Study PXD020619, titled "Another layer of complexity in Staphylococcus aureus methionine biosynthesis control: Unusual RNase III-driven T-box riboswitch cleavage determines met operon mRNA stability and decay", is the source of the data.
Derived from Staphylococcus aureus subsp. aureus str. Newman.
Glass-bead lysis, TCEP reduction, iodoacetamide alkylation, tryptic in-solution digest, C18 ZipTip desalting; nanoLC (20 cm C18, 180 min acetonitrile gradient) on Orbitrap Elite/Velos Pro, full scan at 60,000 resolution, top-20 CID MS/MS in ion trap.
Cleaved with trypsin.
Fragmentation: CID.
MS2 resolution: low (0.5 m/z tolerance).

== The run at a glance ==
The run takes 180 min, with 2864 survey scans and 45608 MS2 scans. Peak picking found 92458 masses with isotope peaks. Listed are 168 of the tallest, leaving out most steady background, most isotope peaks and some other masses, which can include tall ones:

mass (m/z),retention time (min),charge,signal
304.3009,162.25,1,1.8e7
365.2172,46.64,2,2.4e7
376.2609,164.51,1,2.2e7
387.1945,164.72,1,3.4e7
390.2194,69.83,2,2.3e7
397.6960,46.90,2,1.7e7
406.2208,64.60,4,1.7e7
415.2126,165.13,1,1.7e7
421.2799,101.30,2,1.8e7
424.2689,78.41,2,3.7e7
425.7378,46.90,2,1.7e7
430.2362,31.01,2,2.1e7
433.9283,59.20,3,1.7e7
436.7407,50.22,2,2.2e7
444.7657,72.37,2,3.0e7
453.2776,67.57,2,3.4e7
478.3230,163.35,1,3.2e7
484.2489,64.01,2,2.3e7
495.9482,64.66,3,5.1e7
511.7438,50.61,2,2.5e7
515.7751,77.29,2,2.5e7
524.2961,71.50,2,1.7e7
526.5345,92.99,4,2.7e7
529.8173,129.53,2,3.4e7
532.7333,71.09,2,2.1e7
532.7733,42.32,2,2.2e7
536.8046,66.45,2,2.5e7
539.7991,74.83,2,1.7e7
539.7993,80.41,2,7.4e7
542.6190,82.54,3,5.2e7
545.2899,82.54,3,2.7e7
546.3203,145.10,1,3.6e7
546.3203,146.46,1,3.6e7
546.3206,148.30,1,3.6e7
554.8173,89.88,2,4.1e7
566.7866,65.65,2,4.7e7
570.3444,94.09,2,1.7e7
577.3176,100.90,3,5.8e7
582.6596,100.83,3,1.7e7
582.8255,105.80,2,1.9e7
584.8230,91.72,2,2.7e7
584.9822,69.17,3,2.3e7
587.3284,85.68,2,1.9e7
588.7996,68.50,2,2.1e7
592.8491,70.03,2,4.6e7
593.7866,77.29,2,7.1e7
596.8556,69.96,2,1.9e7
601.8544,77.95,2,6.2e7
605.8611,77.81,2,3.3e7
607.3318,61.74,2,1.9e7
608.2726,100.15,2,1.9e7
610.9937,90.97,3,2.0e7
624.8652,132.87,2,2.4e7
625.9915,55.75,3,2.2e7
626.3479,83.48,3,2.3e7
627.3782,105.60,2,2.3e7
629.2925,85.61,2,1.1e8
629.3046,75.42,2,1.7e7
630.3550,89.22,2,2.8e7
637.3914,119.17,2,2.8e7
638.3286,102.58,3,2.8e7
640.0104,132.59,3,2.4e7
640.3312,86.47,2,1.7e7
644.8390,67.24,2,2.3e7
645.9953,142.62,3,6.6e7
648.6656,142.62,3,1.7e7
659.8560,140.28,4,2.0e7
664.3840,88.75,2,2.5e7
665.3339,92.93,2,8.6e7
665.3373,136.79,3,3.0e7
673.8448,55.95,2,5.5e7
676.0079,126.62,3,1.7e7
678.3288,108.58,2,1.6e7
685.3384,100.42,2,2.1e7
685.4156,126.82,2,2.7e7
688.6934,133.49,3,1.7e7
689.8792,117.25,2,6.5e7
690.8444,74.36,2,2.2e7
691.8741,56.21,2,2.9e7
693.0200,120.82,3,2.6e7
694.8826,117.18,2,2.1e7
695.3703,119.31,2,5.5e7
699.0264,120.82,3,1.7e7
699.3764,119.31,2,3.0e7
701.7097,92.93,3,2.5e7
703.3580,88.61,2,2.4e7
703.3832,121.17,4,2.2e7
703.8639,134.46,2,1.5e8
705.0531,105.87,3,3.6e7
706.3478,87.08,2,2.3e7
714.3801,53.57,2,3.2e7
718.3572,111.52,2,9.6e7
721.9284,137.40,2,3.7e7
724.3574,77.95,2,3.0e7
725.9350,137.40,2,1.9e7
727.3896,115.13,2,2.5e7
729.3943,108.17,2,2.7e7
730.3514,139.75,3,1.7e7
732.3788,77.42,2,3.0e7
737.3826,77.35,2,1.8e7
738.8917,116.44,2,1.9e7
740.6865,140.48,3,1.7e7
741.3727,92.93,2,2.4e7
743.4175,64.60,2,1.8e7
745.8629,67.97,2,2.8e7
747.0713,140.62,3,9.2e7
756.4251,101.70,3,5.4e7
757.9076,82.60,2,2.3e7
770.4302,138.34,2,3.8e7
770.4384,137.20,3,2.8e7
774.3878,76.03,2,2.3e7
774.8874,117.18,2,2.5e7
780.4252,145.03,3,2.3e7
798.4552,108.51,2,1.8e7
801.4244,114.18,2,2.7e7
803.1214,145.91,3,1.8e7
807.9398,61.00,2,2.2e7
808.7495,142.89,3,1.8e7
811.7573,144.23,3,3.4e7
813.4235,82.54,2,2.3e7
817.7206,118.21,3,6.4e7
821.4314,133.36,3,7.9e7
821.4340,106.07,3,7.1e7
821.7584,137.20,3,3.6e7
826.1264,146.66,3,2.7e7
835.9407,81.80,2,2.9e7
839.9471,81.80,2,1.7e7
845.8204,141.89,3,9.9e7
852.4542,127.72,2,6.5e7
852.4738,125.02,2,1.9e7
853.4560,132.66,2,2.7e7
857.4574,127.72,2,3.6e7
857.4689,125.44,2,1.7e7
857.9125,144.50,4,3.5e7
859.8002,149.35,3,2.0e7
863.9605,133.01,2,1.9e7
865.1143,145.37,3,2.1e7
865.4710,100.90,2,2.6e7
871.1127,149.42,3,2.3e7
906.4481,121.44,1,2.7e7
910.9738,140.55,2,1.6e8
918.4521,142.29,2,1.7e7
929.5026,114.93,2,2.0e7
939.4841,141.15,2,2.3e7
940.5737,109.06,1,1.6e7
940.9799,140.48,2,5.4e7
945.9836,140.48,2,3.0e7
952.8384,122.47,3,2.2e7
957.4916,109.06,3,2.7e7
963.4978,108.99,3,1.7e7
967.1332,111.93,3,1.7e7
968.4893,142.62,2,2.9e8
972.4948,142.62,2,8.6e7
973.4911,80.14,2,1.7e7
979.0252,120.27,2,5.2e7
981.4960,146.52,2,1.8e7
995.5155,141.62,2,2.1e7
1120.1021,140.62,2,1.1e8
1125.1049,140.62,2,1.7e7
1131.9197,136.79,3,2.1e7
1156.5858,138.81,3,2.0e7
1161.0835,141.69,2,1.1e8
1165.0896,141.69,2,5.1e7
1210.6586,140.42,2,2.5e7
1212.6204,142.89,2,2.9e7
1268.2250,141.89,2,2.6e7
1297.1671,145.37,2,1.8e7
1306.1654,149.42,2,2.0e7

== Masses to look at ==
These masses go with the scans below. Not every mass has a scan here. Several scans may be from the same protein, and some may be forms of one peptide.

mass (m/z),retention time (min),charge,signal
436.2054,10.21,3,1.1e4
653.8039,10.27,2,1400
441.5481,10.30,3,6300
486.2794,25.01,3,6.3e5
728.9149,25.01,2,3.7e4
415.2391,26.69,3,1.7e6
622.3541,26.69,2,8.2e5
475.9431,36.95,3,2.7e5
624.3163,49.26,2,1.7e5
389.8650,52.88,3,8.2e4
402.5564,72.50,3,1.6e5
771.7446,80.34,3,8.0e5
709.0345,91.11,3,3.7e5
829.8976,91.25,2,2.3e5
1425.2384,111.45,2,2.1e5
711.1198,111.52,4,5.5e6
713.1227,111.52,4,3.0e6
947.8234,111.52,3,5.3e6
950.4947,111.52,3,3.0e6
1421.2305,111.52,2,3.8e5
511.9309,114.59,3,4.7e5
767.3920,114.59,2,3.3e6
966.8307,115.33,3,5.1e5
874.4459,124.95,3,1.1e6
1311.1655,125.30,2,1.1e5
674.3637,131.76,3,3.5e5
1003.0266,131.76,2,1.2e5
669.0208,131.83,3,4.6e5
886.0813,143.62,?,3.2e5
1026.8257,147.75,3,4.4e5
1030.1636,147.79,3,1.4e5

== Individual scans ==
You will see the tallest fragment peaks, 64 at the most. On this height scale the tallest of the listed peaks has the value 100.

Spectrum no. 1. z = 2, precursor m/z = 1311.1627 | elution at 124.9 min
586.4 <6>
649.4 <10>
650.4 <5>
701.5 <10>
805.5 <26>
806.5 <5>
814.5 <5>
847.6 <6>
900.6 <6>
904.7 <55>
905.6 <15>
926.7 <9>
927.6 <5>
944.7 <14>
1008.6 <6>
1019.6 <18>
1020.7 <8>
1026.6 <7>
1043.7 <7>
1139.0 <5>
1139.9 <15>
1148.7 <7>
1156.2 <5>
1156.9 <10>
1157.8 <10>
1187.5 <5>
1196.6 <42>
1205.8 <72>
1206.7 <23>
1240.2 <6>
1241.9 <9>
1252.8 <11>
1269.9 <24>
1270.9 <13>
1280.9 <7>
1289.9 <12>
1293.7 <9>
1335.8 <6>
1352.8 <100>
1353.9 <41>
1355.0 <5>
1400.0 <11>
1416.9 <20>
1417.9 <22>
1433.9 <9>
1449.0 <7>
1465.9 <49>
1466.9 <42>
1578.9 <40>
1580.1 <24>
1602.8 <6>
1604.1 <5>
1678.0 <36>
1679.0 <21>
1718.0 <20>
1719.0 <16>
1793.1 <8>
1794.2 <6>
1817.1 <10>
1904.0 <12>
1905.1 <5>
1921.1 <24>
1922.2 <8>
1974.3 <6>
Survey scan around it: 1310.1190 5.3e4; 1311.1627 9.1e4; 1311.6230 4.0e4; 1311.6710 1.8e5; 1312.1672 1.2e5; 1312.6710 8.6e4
Marked peaks: 586.4 (b5) | 649.4 (y6) | 650.4 (y6 M+1) | 701.5 (b6) | 805.5 (y8) | 806.5 (y8 M+1) | 904.7 (y9) | 905.6 (y9 M+1) | 926.7 (b8-H2O) | 944.7 (b8) | 1019.6 (y10) | 1020.7 (y10 M+1) | 1026.6 (b9-NH3) | 1043.7 (b9) | 1139.9 (y21^2) | 1148.7 (y11) | 1156.9 (b10) | 1196.6 (y22^2) | 1205.8 (y12) | 1206.7 (y12 M+1) | 1241.9 (a11) | 1252.8 (b11-NH3) | 1269.9 (b11) | 1270.9 (b11 M+1) | 1335.8 (y13-NH3) | 1352.8 (y13) | 1353.9 (y13 M+1) | 1416.9 (b12) | 1417.9 (b12 M+1) | 1449.0 (y14-NH3) | 1465.9 (y14) | 1466.9 (y14 M+1) | 1578.9 (y15) | 1580.1 (y15 M+1) | 1602.8 (b14) | 1678.0 (y16) | 1679.0 (y16 M+1) | 1718.0 (b15) | 1719.0 (b15 M+1) | 1793.1 (y17) | 1794.2 (y17 M+1) | 1817.1 (b16) | 1904.0 (y18-NH3) | 1905.1 (y18-NH3 M+1) | 1921.1 (y18) | 1922.2 (y18 M+1)
Interpretation: TELKNDQDVLIFGEDVGVNGGVFR
Confidence: 99%
Protein: Pyruvate dehydrogenase E1 component subunit beta (pdhB, P0A0A3)

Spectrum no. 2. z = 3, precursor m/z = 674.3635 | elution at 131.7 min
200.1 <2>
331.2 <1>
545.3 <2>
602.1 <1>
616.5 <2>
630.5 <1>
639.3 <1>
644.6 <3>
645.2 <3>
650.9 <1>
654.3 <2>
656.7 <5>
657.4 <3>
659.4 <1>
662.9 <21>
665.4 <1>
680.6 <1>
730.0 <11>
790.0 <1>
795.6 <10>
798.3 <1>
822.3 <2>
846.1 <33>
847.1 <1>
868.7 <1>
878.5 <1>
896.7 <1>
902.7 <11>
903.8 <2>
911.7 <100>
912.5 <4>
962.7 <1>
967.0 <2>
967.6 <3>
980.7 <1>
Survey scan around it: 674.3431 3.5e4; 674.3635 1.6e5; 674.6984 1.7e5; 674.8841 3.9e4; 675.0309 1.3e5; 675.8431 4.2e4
Marked peaks: 645.2 (b6-NH3) | 730.0 (y13^2) | 795.6 (y14^2) | 846.1 (y15^2) | 902.7 (y16-H2O^2) | 911.7 (y16^2)
Interpretation: AQMTMVQAINDALK(+8.01)TELK(+8.01)
Confidence: 90%
Protein: Pyruvate dehydrogenase E1 component subunit beta (pdhB, P0A0A3)

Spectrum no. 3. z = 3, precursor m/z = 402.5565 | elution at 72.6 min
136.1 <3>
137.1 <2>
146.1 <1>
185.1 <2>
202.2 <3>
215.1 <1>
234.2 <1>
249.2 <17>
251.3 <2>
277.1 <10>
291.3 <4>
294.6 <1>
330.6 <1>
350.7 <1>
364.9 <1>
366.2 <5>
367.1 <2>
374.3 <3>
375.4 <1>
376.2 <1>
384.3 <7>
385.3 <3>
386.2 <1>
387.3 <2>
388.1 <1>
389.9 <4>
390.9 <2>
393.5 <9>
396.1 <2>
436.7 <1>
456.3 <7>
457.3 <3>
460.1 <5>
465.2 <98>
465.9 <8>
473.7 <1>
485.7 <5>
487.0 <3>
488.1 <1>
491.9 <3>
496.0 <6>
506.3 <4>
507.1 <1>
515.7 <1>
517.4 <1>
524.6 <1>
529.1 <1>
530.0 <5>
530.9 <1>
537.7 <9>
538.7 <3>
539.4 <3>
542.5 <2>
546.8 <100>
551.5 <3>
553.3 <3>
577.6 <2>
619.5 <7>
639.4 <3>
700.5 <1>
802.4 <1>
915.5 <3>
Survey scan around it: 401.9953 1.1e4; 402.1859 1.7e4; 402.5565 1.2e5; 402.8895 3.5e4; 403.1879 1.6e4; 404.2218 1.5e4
Marked peaks: 136.1 (Y immonium) | 249.2 (a2) | 277.1 (b2) | 291.3 (y2) | 465.2 (y8^2) | 506.3 (b5) | 507.1 (b5 M+1) | 537.7 (y9-H2O^2) | 546.8 (y9^2) | 553.3 (y4) | 915.5 (b8)
Interpretation: IYGTAFFDK(+8.01)K(+8.01)
Confidence: 99%
Protein: Threonine--tRNA ligase (thrS, A6QHL6)

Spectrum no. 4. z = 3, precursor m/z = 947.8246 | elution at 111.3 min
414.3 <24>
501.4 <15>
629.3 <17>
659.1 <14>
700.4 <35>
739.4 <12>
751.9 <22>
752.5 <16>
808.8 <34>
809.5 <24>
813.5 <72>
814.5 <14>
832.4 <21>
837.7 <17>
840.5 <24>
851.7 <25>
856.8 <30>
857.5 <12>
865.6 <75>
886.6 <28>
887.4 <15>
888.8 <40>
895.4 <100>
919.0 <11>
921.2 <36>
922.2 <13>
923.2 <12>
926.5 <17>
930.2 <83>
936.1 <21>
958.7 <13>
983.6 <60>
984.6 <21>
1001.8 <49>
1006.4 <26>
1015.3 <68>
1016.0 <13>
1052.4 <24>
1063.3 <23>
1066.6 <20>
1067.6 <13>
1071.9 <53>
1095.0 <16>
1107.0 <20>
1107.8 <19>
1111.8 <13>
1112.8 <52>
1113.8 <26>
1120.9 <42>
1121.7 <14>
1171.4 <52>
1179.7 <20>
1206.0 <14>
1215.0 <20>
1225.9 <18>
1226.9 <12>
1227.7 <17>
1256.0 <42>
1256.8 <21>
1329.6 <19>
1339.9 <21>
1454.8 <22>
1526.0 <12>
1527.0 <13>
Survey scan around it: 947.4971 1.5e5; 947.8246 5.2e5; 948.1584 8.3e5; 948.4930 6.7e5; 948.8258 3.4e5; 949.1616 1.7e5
Marked peaks: 414.3 (y4) | 501.4 (y5) | 629.3 (y6) | 659.1 (b13^2) | 700.4 (y7) | 739.4 (b8) | 751.9 (b15^2) | 808.8 (b16^2) | 813.5 (y8) | 814.5 (y8 M+1) | 832.4 (y16^2) | 837.7 (y25^3) | 840.5 (b9) | 865.6 (b17^2) | 886.6 (y26^3) | 888.8 (y17^2) | 919.0 (y27^3) | 921.2 (b18-H2O^2) | 926.5 (y9) | 930.2 (b18^2) | 958.7 (b19^2) | 983.6 (y10) | 984.6 (y10 M+1) | 1001.8 (y19^2) | 1015.3 (b20^2) | 1052.4 (y20^2) | 1066.6 (b11) | 1067.6 (b11 M+1) | 1071.9 (b21^2) | 1107.0 (b22^2) | 1111.8 (y21-H2O^2) | 1112.8 (y11) | 1113.8 (y11 M+1) | 1120.9 (y21^2) | 1171.4 (b23^2) | 1179.7 (b12) | 1256.0 (y25^2) | 1329.6 (y26^2) | 1339.9 (y13 or b27-NH3^2) | 1454.8 (y14) | 1526.0 (y15) | 1527.0 (y15 M+1)
Interpretation: SPFGGGVHTPELHADNLEGILAQSPGLK
Confidence: 99%
Protein: Pyruvate dehydrogenase E1 component subunit beta (pdhB, P0A0A3)

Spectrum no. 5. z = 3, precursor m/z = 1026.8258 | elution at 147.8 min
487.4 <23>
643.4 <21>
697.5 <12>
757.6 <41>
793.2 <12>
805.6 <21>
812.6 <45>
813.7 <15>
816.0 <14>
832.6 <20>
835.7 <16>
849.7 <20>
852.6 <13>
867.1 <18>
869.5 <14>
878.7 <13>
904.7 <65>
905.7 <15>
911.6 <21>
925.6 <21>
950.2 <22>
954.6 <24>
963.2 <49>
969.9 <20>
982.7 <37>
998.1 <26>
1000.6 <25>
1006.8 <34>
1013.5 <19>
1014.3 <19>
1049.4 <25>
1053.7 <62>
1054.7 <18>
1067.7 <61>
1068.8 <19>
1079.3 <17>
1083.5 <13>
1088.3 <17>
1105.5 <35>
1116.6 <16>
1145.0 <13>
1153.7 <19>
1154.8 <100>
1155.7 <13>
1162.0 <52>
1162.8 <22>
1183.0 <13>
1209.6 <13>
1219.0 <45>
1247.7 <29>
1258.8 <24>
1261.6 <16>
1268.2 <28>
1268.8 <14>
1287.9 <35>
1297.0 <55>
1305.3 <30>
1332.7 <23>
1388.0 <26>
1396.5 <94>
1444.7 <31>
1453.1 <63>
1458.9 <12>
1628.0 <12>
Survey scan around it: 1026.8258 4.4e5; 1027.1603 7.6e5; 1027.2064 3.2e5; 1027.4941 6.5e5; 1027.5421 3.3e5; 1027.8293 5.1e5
Marked peaks: 487.4 (y4) | 643.4 (y6) | 697.5 (b7) | 757.6 (y7) | 793.2 (y14^2) | 805.6 (b16^2) | 849.7 (y15^2) | 904.7 (y8) | 905.7 (y8 M+1) | 963.2 (b19^2) | 1006.8 (b20^2) | 1067.7 (y9) | 1068.8 (y9 M+1) | 1079.3 (b21-H2O^2) | 1083.5 (b11) | 1088.3 (b21^2) | 1154.8 (y10) | 1155.7 (y10 M+1) | 1287.9 (b25-H2O^2) | 1297.0 (b25^2) | 1396.5 (b27^2) | 1453.1 (b28^2)
Interpretation: SAHASENADEALNALDAMISYFNGVAQLR
Confidence: 99%
Protein: Peptidase M20 domain-containing protein 2 (NWMN_2037, A0A0H3KI11)

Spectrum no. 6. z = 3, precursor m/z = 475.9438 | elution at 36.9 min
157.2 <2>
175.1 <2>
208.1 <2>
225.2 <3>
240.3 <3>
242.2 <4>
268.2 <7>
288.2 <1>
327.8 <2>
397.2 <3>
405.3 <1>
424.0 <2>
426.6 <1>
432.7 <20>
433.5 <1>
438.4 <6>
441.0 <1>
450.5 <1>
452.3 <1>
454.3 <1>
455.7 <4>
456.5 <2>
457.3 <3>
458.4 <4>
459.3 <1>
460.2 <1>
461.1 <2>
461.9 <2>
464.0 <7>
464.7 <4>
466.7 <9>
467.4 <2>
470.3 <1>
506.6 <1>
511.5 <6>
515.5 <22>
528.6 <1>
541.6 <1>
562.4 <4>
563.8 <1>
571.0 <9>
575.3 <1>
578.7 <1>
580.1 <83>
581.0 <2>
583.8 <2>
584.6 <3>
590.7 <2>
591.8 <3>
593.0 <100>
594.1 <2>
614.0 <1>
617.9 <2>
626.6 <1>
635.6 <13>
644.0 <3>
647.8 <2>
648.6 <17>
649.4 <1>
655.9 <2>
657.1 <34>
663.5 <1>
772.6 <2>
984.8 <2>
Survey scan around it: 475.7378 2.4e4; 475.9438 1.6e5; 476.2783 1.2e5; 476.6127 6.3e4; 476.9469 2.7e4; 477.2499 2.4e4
Marked peaks: 240.3 (a2) | 268.2 (b2) | 327.8 (b5^2) | 397.2 (b3) | 432.7 (b7^2) | 457.3 (y4-H2O) | 464.7 (y8^2) | 515.5 (y9^2) | 571.0 (y10-H2O^2) | 580.1 (y10^2) | 644.0 (y11^2) | 772.6 (y7)
Interpretation: (+26.02)-IQETRPLSATKR
Confidence: 50%
Protein: Small ribosomal subunit protein uS17 (rpsQ, A6QJ83), if the peptide is right

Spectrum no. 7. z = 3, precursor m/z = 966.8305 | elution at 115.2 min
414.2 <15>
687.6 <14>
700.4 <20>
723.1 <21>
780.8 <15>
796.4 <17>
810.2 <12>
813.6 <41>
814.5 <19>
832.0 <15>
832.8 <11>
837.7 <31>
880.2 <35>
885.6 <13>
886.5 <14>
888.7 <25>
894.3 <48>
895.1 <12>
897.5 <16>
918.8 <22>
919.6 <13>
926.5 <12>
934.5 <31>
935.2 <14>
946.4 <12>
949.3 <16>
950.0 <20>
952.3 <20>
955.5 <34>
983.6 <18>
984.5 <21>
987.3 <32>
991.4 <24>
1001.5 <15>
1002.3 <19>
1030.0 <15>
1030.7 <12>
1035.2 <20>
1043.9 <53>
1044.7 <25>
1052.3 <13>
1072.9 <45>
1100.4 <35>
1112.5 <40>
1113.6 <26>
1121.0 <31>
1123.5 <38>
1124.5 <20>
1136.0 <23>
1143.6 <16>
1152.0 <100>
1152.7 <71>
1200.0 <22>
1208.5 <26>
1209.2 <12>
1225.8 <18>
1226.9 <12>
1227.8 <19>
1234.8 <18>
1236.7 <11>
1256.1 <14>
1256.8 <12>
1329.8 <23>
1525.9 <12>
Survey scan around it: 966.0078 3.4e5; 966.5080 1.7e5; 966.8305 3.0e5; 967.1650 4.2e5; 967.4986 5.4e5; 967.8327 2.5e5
Compared with scan 4, the neutral mass is about 57.02 Da heavier. Shared peaks include that scan's y11, y15, y16^2, y17^2, y19^2, y20^2, y21^2 and y25^2. Shifted by that mass, divided by the ion's charge: that scan's b9 to 897.5, b11 to 1123.5, b12 to 1236.7, b13^2 to 687.6, b17^2 to 894.3.
Marked peaks: 414.2 (y4) | 687.6 (b13^2) | 700.4 (y7) | 723.1 (b14^2) | 780.8 (b15^2 or y22^3) | 796.4 (b8 or y8-NH3) | 813.6 (y8) | 814.5 (y8 M+1) | 832.0 (y16^2) | 837.7 (b16^2 or y25^3) | 888.7 (y17^2) | 894.3 (b17^2) | 897.5 (b9) | 926.5 (y9) | 983.6 (y10) | 987.3 (b19^2) | 1001.5 (y19^2) | 1043.9 (b20^2) | 1052.3 (y20^2) | 1100.4 (b21^2) | 1112.5 (y11) | 1113.6 (y11 M+1) | 1121.0 (y21^2) | 1123.5 (b11) | 1124.5 (b11 M+1) | 1136.0 (b22^2) | 1200.0 (b23^2) | 1225.8 (y12) | 1226.9 (y12 M+1) | 1236.7 (b12) | 1256.1 (y25^2) | 1525.9 (y15)
Interpretation: (+57.02)-SPFGGGVHTPELHADNLEGILAQSPGLK
Confidence: 60%
Next best: SPFGGGVH(+57.02)TPELHADNLEGILAQSPGLK - 5%
These differ only in where the modification sits.
Protein: Pyruvate dehydrogenase E1 component subunit beta (pdhB, P0A0A3), if the peptide is right

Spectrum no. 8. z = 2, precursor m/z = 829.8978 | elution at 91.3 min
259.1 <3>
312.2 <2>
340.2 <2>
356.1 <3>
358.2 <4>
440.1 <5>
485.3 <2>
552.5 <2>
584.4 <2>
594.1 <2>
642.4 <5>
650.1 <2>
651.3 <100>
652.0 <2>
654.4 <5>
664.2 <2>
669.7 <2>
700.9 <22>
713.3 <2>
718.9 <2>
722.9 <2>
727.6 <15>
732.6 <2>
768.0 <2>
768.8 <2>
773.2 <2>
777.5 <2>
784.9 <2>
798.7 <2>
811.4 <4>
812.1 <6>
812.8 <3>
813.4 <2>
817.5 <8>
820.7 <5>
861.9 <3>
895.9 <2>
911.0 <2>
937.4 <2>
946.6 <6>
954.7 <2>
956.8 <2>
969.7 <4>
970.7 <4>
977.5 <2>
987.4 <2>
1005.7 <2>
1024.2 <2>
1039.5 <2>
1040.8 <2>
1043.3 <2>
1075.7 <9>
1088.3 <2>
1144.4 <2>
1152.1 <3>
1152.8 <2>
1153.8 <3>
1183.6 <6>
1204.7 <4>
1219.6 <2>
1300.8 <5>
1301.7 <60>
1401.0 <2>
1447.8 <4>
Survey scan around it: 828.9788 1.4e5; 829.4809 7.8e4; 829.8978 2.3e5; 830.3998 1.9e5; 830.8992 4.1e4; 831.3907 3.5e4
Marked peaks: 259.1 (b2) | 340.2 (b3-H2O) | 358.2 (b3) | 584.4 (b5) | 651.3 (y11^2) | 654.4 (y6) | 700.9 (y12^2) | 817.5 (y7) | 946.6 (y8) | 977.5 (a8) | 1075.7 (y9) | 1204.7 (y10) | 1219.6 (b10) | 1301.7 (y11) | 1401.0 (y12) | 1447.8 (b12)
Interpretation: EEVPEEEYTIDIGK(+8.01)
Confidence: 99%
Protein: Pyruvate dehydrogenase E1 component subunit beta (pdhB, P0A0A3)

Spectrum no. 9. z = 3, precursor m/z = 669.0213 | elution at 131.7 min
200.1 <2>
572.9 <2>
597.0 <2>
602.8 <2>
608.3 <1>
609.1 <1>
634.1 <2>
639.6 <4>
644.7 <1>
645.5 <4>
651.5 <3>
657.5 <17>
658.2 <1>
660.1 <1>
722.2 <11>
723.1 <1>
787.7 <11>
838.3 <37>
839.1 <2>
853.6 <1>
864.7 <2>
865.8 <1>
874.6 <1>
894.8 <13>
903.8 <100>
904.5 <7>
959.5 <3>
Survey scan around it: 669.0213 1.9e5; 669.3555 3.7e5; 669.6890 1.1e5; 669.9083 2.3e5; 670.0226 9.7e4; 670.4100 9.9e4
Against scan 2, this peptide measures about 16.03 Da lighter. Moved by the same mass, divided by the ion's charge: that scan's y13^2 to 722.2, y14^2 to 787.7, y15^2 to 838.3, y16^2 to 903.8.
Marked peaks: 200.1 (b2) | 645.5 (y17^3) | 722.2 (y13^2) | 787.7 (y14^2) | 838.3 (y15^2) | 894.8 (y16-H2O^2 or y16-NH3^2) | 903.8 (y16^2)
Interpretation: AQMTMVQAINDALKTELK
Confidence: 90%
Protein: Pyruvate dehydrogenase E1 component subunit beta (pdhB, P0A0A3)

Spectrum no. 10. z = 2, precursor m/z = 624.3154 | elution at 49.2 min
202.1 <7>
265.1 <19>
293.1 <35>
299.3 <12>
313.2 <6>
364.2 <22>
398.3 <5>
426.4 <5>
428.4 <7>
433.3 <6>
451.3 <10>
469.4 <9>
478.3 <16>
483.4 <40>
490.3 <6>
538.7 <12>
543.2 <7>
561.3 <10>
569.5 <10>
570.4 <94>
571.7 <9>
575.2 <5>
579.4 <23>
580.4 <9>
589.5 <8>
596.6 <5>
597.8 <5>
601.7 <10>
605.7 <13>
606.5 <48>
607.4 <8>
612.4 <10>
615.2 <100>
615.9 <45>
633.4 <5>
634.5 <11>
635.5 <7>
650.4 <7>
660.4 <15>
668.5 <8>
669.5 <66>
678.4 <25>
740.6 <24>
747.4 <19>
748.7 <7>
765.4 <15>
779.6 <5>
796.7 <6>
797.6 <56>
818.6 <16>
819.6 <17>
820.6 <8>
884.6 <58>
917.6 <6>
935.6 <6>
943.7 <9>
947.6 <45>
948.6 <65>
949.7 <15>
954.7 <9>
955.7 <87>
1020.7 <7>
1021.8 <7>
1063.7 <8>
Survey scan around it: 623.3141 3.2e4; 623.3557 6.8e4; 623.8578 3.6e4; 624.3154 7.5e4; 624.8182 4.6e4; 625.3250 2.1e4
Marked peaks: 265.1 (a2) | 293.1 (b2) | 313.2 (y2) | 364.2 (b3) | 426.4 (y3) | 433.3 (b4-H2O) | 451.3 (b4) | 469.4 (y10-H2O^2) | 478.3 (y10^2) | 483.4 (y4) | 490.3 (b5-H2O) | 561.3 (b6-H2O) | 570.4 (y5) | 579.4 (b6) | 580.4 (b6 M+1) | 615.2 (prec-H2O^2) | 650.4 (a7) | 660.4 (b7-H2O) | 669.5 (y6) | 678.4 (b7) | 740.6 (y7) | 747.4 (b8-H2O) | 765.4 (b8) | 779.6 (y8-H2O) | 797.6 (y8) | 884.6 (y9) | 917.6 (b10-H2O) | 935.6 (b10) | 955.7 (y10) | 1063.7 (b11)
Interpretation: YEASGAVSGLQR(+10.01)
Confidence: 99%
Protein: Threonine--tRNA ligase (thrS, A6QHL6)

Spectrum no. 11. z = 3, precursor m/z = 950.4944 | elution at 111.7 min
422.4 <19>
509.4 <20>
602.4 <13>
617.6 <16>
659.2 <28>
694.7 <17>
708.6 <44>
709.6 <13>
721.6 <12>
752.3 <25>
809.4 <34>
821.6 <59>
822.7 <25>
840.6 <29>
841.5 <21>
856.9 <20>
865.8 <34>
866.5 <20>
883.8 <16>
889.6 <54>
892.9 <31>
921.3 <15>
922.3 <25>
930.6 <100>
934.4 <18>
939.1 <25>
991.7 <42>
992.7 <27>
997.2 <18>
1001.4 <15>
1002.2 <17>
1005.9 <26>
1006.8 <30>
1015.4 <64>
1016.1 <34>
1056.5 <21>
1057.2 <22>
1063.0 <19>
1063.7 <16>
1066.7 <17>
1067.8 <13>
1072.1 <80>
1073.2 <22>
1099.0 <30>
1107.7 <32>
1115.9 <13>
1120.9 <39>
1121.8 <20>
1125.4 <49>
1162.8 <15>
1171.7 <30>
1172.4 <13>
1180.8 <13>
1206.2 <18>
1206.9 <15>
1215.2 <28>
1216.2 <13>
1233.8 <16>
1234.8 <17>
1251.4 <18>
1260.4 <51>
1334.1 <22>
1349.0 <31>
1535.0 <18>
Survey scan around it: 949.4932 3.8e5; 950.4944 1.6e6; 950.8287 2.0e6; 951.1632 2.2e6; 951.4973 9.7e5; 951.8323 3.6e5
Compared with scan 4, this peptide measures about 8.01 Da heavier. Recurring here: that scan's b9, b11, b13^2, b15^2, b17^2 and b20^2. Moved by the same mass: scan 4's y4 to 422.4, y5 to 509.4, y7 to 708.6, y8 to 821.6, y10 to 991.7.
Marked peaks: 422.4 (y4) | 509.4 (y5) | 602.4 (b7) | 617.6 (y12^2) | 659.2 (b13^2) | 694.7 (b14^2) | 708.6 (y7) | 709.6 (y7 M+1) | 752.3 (b15^2) | 821.6 (y8) | 822.7 (y8 M+1) | 840.6 (b9) | 865.8 (b17^2) | 889.6 (y26^3) | 892.9 (y17^2) | 991.7 (y10) | 992.7 (y10 M+1) | 1005.9 (y19^2) | 1015.4 (b20^2) | 1056.5 (y20^2) | 1066.7 (b11) | 1067.8 (b11 M+1) | 1115.9 (y21-H2O^2) | 1120.9 (y11) | 1121.8 (y11 M+1) | 1233.8 (y12)
Interpretation: SPFGGGVHTPELHADNLEGILAQSPGLK(+8.01)
Confidence: 99%
Protein: Pyruvate dehydrogenase E1 component subunit beta (pdhB, P0A0A3)

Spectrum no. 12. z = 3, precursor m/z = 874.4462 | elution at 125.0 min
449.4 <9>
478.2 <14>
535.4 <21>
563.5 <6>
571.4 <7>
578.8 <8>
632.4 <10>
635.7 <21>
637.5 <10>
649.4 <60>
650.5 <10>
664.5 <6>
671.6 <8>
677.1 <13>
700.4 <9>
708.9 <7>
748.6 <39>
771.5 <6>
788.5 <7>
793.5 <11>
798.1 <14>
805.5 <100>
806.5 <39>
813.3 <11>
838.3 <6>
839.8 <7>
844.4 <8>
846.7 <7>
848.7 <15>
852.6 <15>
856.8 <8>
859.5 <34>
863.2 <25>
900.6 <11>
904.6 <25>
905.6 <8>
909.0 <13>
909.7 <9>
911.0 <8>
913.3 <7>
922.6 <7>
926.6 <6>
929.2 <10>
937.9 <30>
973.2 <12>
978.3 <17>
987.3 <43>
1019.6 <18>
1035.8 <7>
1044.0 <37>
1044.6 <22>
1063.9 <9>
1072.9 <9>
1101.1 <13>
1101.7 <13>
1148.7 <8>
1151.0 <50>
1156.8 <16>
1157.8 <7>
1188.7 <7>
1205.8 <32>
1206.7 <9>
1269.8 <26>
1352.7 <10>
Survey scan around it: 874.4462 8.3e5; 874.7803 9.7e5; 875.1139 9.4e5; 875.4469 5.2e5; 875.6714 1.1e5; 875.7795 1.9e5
Same neutral mass as scan 1, in a different charge state and at about the same time. The peaks in common include scan 1's b11, y6, y8, y9, y10, y11, y12 and y13.
Marked peaks: 535.4 (y5) | 578.8 (b10^2) | 632.4 (y6-NH3) | 635.7 (b11^2) | 649.4 (y6) | 650.5 (y6 M+1) | 677.1 (y13^2) | 708.9 (b12^2) | 748.6 (y7) | 788.5 (y8-NH3) | 798.1 (y22^3) | 805.5 (y8) | 806.5 (y8 M+1) | 839.8 (y16^2) | 859.5 (b15^2) | 904.6 (y9) | 905.6 (y9 M+1) | 909.0 (b16^2) | 926.6 (b8-H2O) | 937.9 (b17^2) | 978.3 (b18-H2O^2) | 987.3 (b18^2) | 1019.6 (y10) | 1044.0 (b19^2) | 1072.9 (b20^2) | 1101.1 (b21^2) | 1148.7 (y11) | 1151.0 (b22^2) | 1156.8 (b10) | 1157.8 (b10 M+1) | 1188.7 (y12-NH3) | 1205.8 (y12) | 1206.7 (y12 M+1) | 1269.8 (b11) | 1352.7 (y13)
Interpretation: TELKNDQDVLIFGEDVGVNGGVFR
Confidence: 99%
Protein: Pyruvate dehydrogenase E1 component subunit beta (pdhB, P0A0A3)

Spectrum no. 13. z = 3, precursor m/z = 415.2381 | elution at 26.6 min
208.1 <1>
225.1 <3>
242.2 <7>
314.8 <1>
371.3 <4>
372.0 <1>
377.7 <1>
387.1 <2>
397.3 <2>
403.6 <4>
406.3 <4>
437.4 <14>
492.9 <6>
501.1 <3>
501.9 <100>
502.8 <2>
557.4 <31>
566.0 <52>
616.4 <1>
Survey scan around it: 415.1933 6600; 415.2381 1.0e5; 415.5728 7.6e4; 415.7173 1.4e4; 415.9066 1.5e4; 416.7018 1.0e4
Marked peaks: 225.1 (b2-NH3) | 242.2 (b2) | 371.3 (b3) | 406.3 (y4) | 437.4 (y8^2) | 492.9 (y9-H2O^2) | 501.9 (y9^2) | 566.0 (y10^2) | 616.4 (y6)
Interpretation: IQETRPLSATK
Confidence: 99%
Protein: Small ribosomal subunit protein uS17 (rpsQ, A6QJ83)

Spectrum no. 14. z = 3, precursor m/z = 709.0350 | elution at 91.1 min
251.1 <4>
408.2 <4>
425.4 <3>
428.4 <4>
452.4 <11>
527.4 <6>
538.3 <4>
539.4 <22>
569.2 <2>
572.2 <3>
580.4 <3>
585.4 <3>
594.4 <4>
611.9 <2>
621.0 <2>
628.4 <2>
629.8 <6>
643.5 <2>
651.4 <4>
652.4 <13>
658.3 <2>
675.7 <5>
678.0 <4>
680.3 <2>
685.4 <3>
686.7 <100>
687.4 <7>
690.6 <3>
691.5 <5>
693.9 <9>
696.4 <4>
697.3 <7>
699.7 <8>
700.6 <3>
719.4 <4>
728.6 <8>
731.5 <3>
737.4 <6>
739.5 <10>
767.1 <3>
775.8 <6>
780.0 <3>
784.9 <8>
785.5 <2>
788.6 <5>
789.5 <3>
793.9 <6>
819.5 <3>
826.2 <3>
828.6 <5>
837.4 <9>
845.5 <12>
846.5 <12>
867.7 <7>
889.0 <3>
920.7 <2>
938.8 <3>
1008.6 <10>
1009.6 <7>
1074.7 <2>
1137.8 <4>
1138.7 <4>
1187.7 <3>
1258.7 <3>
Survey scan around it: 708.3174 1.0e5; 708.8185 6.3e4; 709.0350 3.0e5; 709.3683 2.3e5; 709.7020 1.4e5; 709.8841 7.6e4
Marked peaks: 452.4 (y4) | 527.4 (b5) | 539.4 (y5) | 594.4 (b11^2) | 628.4 (b6) | 652.4 (y6) | 693.9 (b13^2) | 737.4 (b14^2) | 739.5 (y7) | 837.4 (b16^2) | 867.7 (y8) | 920.7 (y9-H2O) | 1074.7 (b10) | 1187.7 (b11) | 1258.7 (b12)
Interpretation: AFDK(+8.01)GTTTEDIAQSISPGLR(+10.01)
Confidence: 99%
Protein: Threonine--tRNA ligase (thrS, A6QHL6)

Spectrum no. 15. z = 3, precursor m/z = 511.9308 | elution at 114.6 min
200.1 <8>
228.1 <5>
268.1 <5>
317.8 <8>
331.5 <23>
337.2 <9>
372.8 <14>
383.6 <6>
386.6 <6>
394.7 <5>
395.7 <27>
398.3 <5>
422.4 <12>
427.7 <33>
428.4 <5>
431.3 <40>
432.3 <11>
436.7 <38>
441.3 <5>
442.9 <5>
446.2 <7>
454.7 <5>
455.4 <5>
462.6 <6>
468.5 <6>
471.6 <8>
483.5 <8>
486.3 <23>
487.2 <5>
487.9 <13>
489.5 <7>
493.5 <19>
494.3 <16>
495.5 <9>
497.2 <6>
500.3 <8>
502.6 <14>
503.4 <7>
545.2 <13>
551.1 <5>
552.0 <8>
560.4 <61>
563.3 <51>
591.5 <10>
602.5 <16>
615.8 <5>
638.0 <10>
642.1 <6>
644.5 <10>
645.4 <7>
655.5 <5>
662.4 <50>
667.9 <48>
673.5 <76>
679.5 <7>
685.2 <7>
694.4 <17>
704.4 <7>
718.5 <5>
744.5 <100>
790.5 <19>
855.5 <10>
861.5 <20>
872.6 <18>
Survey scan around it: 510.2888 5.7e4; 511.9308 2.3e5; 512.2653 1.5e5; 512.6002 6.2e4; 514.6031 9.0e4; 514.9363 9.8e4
Relative to scan 9, this peptide measures about 471.27 Da lighter. Recurring here: that scan's b2. Moved by the same mass, divided by the ion's charge: scan 9's y13^2 to 486.3 (y9^2 here), y14^2 to 552.0 (y10^2 here), y16^2 to 667.9 (y12^2 here).
Marked peaks: 200.1 (b2) | 372.8 (y7^2) | 395.7 (b7^2) | 422.4 (b8-H2O^2) | 431.3 (b8^2) | 436.7 (y8^2) | 486.3 (y9^2) | 487.9 (b9^2) | 545.2 (b5-H2O or b10^2) | 552.0 (y10^2) | 560.4 (y5) | 563.3 (b5) | 602.5 (b11^2 or y11^2) | 638.0 (b12^2) | 655.5 (y6-H2O) | 662.4 (b6) | 667.9 (y12^2) | 673.5 (y6) | 694.4 (b13^2) | 744.5 (y7) | 790.5 (b7) | 861.5 (b8) | 872.6 (y8)
Interpretation: AQMTMVQAINDALK
Confidence: 99%
Protein: Pyruvate dehydrogenase E1 component subunit beta (pdhB, P0A0A3)

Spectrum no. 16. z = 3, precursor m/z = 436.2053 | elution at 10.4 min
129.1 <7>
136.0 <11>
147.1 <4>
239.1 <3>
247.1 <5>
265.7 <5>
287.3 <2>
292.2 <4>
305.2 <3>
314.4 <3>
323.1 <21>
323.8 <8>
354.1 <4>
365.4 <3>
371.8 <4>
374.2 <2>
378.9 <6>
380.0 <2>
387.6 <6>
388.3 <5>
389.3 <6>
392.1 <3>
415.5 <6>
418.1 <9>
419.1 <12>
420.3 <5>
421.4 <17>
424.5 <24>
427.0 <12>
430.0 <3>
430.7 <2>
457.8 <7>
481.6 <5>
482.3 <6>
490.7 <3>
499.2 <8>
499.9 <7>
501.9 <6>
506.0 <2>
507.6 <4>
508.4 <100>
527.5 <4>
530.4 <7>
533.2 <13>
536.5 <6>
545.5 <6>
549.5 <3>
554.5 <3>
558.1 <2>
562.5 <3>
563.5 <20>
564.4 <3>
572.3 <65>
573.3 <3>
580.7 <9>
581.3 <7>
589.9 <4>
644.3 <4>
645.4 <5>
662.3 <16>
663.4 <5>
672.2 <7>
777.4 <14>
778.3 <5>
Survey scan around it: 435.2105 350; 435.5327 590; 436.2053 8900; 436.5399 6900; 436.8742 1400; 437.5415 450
Marked peaks: 136.0 (Y immonium) | 147.1 (y1) | 292.2 (b2) | 305.2 (y3) | 419.1 (y4) | 420.3 (y4 M+1) | 508.4 (y9^2) | 530.4 (b4) | 533.2 (y5) | 563.5 (y10-H2O^2) | 572.3 (y10^2) | 580.7 (b10^2) | 645.4 (b5) | 662.3 (y6) | 663.4 (y6 M+1) | 777.4 (y7) | 778.3 (y7 M+1)
Interpretation: YKTHDENNSAK
Confidence: 99%
Protein: Small ribosomal subunit protein uS17 (rpsQ, A6QJ83)

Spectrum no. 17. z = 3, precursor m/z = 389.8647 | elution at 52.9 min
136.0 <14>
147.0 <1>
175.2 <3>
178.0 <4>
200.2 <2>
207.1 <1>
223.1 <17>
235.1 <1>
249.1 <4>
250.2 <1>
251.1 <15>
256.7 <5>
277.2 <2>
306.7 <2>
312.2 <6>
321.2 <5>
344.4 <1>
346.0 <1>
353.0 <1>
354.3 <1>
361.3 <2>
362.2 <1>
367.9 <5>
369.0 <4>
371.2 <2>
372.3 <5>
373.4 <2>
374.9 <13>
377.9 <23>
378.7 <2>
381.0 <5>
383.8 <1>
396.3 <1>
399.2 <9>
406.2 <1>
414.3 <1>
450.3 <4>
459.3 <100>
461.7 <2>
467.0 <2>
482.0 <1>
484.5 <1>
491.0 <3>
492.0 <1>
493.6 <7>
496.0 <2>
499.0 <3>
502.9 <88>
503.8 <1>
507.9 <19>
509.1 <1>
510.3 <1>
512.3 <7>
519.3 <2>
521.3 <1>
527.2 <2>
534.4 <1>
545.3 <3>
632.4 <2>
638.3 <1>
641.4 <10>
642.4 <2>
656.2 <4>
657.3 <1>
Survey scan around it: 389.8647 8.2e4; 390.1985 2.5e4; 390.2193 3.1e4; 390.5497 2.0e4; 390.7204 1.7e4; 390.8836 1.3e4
Marked peaks: 136.0 (Y immonium) | 175.2 (y1) | 223.1 (a2) | 251.1 (b2) | 256.7 (y4^2) | 312.2 (y2) | 321.2 (y5^2) | 377.9 (y6^2) | 399.2 (y3) | 459.3 (y7^2) | 502.9 (y8^2) | 512.3 (y4) | 641.4 (y5) | 642.4 (y5 M+1) | 656.2 (b5) | 657.3 (b5 M+1)
Interpretation: YSYIEISHR
Confidence: 99%
Protein: Peptidase M20 domain-containing protein 2 (NWMN_2037, A0A0H3KI11)

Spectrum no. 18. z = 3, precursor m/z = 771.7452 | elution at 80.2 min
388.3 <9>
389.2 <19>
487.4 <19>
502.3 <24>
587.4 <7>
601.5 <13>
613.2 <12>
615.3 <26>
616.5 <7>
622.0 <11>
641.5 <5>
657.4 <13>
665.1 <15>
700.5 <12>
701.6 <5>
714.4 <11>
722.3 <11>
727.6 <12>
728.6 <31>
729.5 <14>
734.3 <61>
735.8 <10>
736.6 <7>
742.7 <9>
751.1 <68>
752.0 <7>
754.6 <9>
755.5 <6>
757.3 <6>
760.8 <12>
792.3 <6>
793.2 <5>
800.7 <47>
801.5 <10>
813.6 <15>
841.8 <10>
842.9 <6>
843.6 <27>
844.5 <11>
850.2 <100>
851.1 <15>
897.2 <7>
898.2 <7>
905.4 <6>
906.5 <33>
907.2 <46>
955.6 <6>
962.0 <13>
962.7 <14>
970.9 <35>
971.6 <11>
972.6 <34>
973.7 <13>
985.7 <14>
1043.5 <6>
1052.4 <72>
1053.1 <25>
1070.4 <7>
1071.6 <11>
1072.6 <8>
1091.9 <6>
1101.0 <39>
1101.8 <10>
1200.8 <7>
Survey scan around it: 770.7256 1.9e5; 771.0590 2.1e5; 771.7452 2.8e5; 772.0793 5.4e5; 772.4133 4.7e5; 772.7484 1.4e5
Marked peaks: 388.3 (y3) | 487.4 (y4) | 502.3 (b4) | 587.4 (a5) | 615.3 (b5 or y5) | 622.0 (b11^2) | 665.1 (y11^2) | 714.4 (b6) | 722.3 (y12^2) | 729.5 (y6) | 734.3 (y19^3) | 751.1 (y13^2) | 800.7 (y14^2) | 813.6 (b7) | 843.6 (y7) | 844.5 (y7 M+1) | 850.2 (y15^2 or b15^2) | 906.5 (y16^2) | 970.9 (y17^2) | 972.6 (y8) | 973.7 (y8 M+1) | 985.7 (b9) | 1052.4 (y18^2) | 1071.6 (y9) | 1072.6 (y9 M+1) | 1101.0 (y19^2) | 1200.8 (y10)
Interpretation: IPYQIVVGDKEVENNQVNVR
Confidence: 99%
Protein: Threonine--tRNA ligase (thrS, A6QHL6)

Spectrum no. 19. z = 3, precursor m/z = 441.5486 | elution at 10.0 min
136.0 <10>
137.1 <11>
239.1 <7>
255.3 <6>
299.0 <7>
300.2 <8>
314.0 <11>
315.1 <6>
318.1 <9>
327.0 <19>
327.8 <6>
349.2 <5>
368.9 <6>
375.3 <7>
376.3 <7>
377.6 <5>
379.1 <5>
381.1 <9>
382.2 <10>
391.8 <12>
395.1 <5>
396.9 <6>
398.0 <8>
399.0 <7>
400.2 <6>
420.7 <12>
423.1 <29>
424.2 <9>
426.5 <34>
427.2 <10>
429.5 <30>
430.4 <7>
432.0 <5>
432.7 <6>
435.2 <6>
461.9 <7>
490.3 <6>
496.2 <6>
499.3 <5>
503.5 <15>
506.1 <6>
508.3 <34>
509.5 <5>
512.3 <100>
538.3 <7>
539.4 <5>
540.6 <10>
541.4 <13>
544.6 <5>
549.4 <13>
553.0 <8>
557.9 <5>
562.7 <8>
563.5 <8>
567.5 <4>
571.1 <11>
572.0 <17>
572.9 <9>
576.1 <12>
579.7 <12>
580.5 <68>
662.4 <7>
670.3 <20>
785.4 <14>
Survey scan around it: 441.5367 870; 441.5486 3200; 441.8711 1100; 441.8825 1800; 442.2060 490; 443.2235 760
Marked peaks: 137.1 (y1-H2O) | 300.2 (b2) | 318.1 (b5-H2O^2) | 391.8 (b6^2) | 427.2 (y4) | 461.9 (y8^2) | 503.5 (y9-H2O^2) | 512.3 (y9^2) | 538.3 (b4) | 541.4 (y5) | 549.4 (b9^2) | 580.5 (y10^2) | 670.3 (y6) | 785.4 (y7)
Interpretation: YK(+8.01)THDENNSAK(+8.01)
Confidence: 99%
Protein: Small ribosomal subunit protein uS17 (rpsQ, A6QJ83)

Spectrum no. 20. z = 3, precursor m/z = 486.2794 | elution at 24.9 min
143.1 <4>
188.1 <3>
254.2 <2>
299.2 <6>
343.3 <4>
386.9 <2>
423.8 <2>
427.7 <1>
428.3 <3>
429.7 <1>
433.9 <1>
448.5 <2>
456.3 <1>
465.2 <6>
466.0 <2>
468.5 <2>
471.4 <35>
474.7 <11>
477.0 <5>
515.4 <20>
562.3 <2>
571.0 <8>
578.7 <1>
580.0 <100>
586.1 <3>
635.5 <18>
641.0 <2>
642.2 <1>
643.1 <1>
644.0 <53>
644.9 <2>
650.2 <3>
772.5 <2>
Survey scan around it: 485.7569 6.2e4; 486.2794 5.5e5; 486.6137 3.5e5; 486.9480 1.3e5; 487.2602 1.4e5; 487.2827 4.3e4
Marked peaks: 143.1 (a1) | 299.2 (b2) | 343.3 (b5^2) | 428.3 (b3) | 448.5 (b7^2) | 465.2 (y8^2) | 515.4 (y9^2) | 562.3 (y5) | 571.0 (y10-H2O^2) | 580.0 (y10^2) | 644.0 (y11^2) | 772.5 (y7)
Interpretation: (+57.02)-IQETRPLSATKR
Confidence: 85%
Protein: Small ribosomal subunit protein uS17 (rpsQ, A6QJ83)

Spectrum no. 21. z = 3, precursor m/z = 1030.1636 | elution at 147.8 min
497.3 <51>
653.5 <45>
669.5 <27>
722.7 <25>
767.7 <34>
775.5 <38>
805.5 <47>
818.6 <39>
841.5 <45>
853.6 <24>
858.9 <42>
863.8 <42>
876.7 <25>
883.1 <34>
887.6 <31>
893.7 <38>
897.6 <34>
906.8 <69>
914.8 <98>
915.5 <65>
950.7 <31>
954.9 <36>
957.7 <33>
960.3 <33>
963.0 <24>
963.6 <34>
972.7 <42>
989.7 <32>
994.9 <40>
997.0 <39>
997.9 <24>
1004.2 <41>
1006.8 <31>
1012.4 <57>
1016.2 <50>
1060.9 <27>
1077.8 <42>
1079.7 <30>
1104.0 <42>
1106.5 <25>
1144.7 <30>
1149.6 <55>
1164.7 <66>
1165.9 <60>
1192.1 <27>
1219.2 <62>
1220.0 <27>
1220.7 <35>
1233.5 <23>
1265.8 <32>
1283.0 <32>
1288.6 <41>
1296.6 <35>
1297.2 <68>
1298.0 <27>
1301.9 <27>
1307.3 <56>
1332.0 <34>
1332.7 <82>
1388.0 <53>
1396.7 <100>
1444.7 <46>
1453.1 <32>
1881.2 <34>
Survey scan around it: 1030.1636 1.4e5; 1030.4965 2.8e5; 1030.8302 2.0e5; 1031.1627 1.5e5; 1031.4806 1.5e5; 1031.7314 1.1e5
Relative to scan 5, the neutral mass is about 10.01 Da heavier. The peaks in common include scan 5's b16^2, b19^2, b20^2, b25^2 and b28^2. Shifted by that mass: that scan's y4 to 497.3, y6 to 653.5, y8 to 914.8, y9 to 1077.8, y10 to 1164.7.
Marked peaks: 497.3 (y4) | 653.5 (y6) | 669.5 (a7) | 805.5 (b16^2) | 906.8 (b18^2) | 914.8 (y8) | 963.0 (b19^2) | 1006.8 (b20^2) | 1012.4 (b10) | 1077.8 (y9) | 1104.0 (y20^2) | 1164.7 (y10) | 1165.9 (y10 M+1) | 1296.6 (b25^2) | 1332.0 (b26^2) | 1453.1 (b28^2)
Interpretation: SAHASENADEALNALDAMISYFNGVAQLR(+10.01)
Confidence: 90%
Protein: Peptidase M20 domain-containing protein 2 (NWMN_2037, A0A0H3KI11)

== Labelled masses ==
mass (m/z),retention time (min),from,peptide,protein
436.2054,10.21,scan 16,YKTHDENNSAK,rpsQ
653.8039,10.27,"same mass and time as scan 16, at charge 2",YKTHDENNSAK,rpsQ
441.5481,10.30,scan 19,YK(+8.01)THDENNSAK(+8.01),rpsQ
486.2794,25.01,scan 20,(+57.02)-IQETRPLSATKR,rpsQ
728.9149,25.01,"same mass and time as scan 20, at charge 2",(+57.02)-IQETRPLSATKR,rpsQ
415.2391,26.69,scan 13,IQETRPLSATK,rpsQ
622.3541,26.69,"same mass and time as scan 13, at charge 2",IQETRPLSATK,rpsQ
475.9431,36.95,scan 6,(+26.02)-IQETRPLSATKR (only a guess),"rpsQ, if the peptide is right"
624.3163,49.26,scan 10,YEASGAVSGLQR(+10.01),thrS
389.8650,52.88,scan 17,YSYIEISHR,Peptidase M20 domain-containing protein 2 (A0A0H3KI11)
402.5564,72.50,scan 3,IYGTAFFDK(+8.01)K(+8.01),thrS
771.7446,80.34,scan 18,IPYQIVVGDKEVENNQVNVR,thrS
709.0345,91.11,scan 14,AFDK(+8.01)GTTTEDIAQSISPGLR(+10.01),thrS
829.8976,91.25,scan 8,EEVPEEEYTIDIGK(+8.01),pdhB
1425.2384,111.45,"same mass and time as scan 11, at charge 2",SPFGGGVHTPELHADNLEGILAQSPGLK(+8.01),pdhB
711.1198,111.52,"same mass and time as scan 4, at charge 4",SPFGGGVHTPELHADNLEGILAQSPGLK,pdhB
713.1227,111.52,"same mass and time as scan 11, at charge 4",SPFGGGVHTPELHADNLEGILAQSPGLK(+8.01),pdhB
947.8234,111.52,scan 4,SPFGGGVHTPELHADNLEGILAQSPGLK,pdhB
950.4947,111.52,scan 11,SPFGGGVHTPELHADNLEGILAQSPGLK(+8.01),pdhB
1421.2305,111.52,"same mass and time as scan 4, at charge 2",SPFGGGVHTPELHADNLEGILAQSPGLK,pdhB
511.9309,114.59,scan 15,AQMTMVQAINDALK,pdhB
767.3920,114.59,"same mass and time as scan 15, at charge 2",AQMTMVQAINDALK,pdhB
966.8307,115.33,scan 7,(+57.02)-SPFGGGVHTPELHADNLEGILAQSPGLK (uncertain),"pdhB, if the peptide is right"
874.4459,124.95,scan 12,TELKNDQDVLIFGEDVGVNGGVFR,pdhB
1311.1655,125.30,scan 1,TELKNDQDVLIFGEDVGVNGGVFR,pdhB
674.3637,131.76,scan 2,AQMTMVQAINDALK(+8.01)TELK(+8.01),pdhB
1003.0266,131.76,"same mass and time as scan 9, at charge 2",AQMTMVQAINDALKTELK,pdhB
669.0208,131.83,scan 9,AQMTMVQAINDALKTELK,pdhB
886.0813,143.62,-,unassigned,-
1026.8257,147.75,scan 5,SAHASENADEALNALDAMISYFNGVAQLR,Peptidase M20 domain-containing protein 2 (A0A0H3KI11)
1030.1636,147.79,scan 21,SAHASENADEALNALDAMISYFNGVAQLR(+10.01),Peptidase M20 domain-containing protein 2 (A0A0H3KI11)

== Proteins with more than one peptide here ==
- Scans 1, 2, 4, 8, 9, 11, 12 and 15: 5 peptides of Pyruvate dehydrogenase E1 component subunit beta (pdhB, P0A0A3). These scans cover residues 2-39, 117-144 and 182-195 of its 325 residues. Scan 7 may belong here too.
- Scans 3, 10, 14 and 18: 4 peptides of Threonine--tRNA ligase (thrS, A6QHL6). These scans cover residues 15-34, 217-226, 366-377 and 597-616 of its 645 residues.
- Scans 5, 17 and 21: 2 peptides of Peptidase M20 domain-containing protein 2 (NWMN_2037, A0A0H3KI11). These scans cover residues 16-24 and 181-209 of its 394 residues.
- Scans 13, 16, 19 and 20: 3 peptides of Small ribosomal subunit protein uS17 (rpsQ, A6QJ83). These scans cover residues 46-56 and 63-74 of its 87 residues. Scan 6 may belong here too.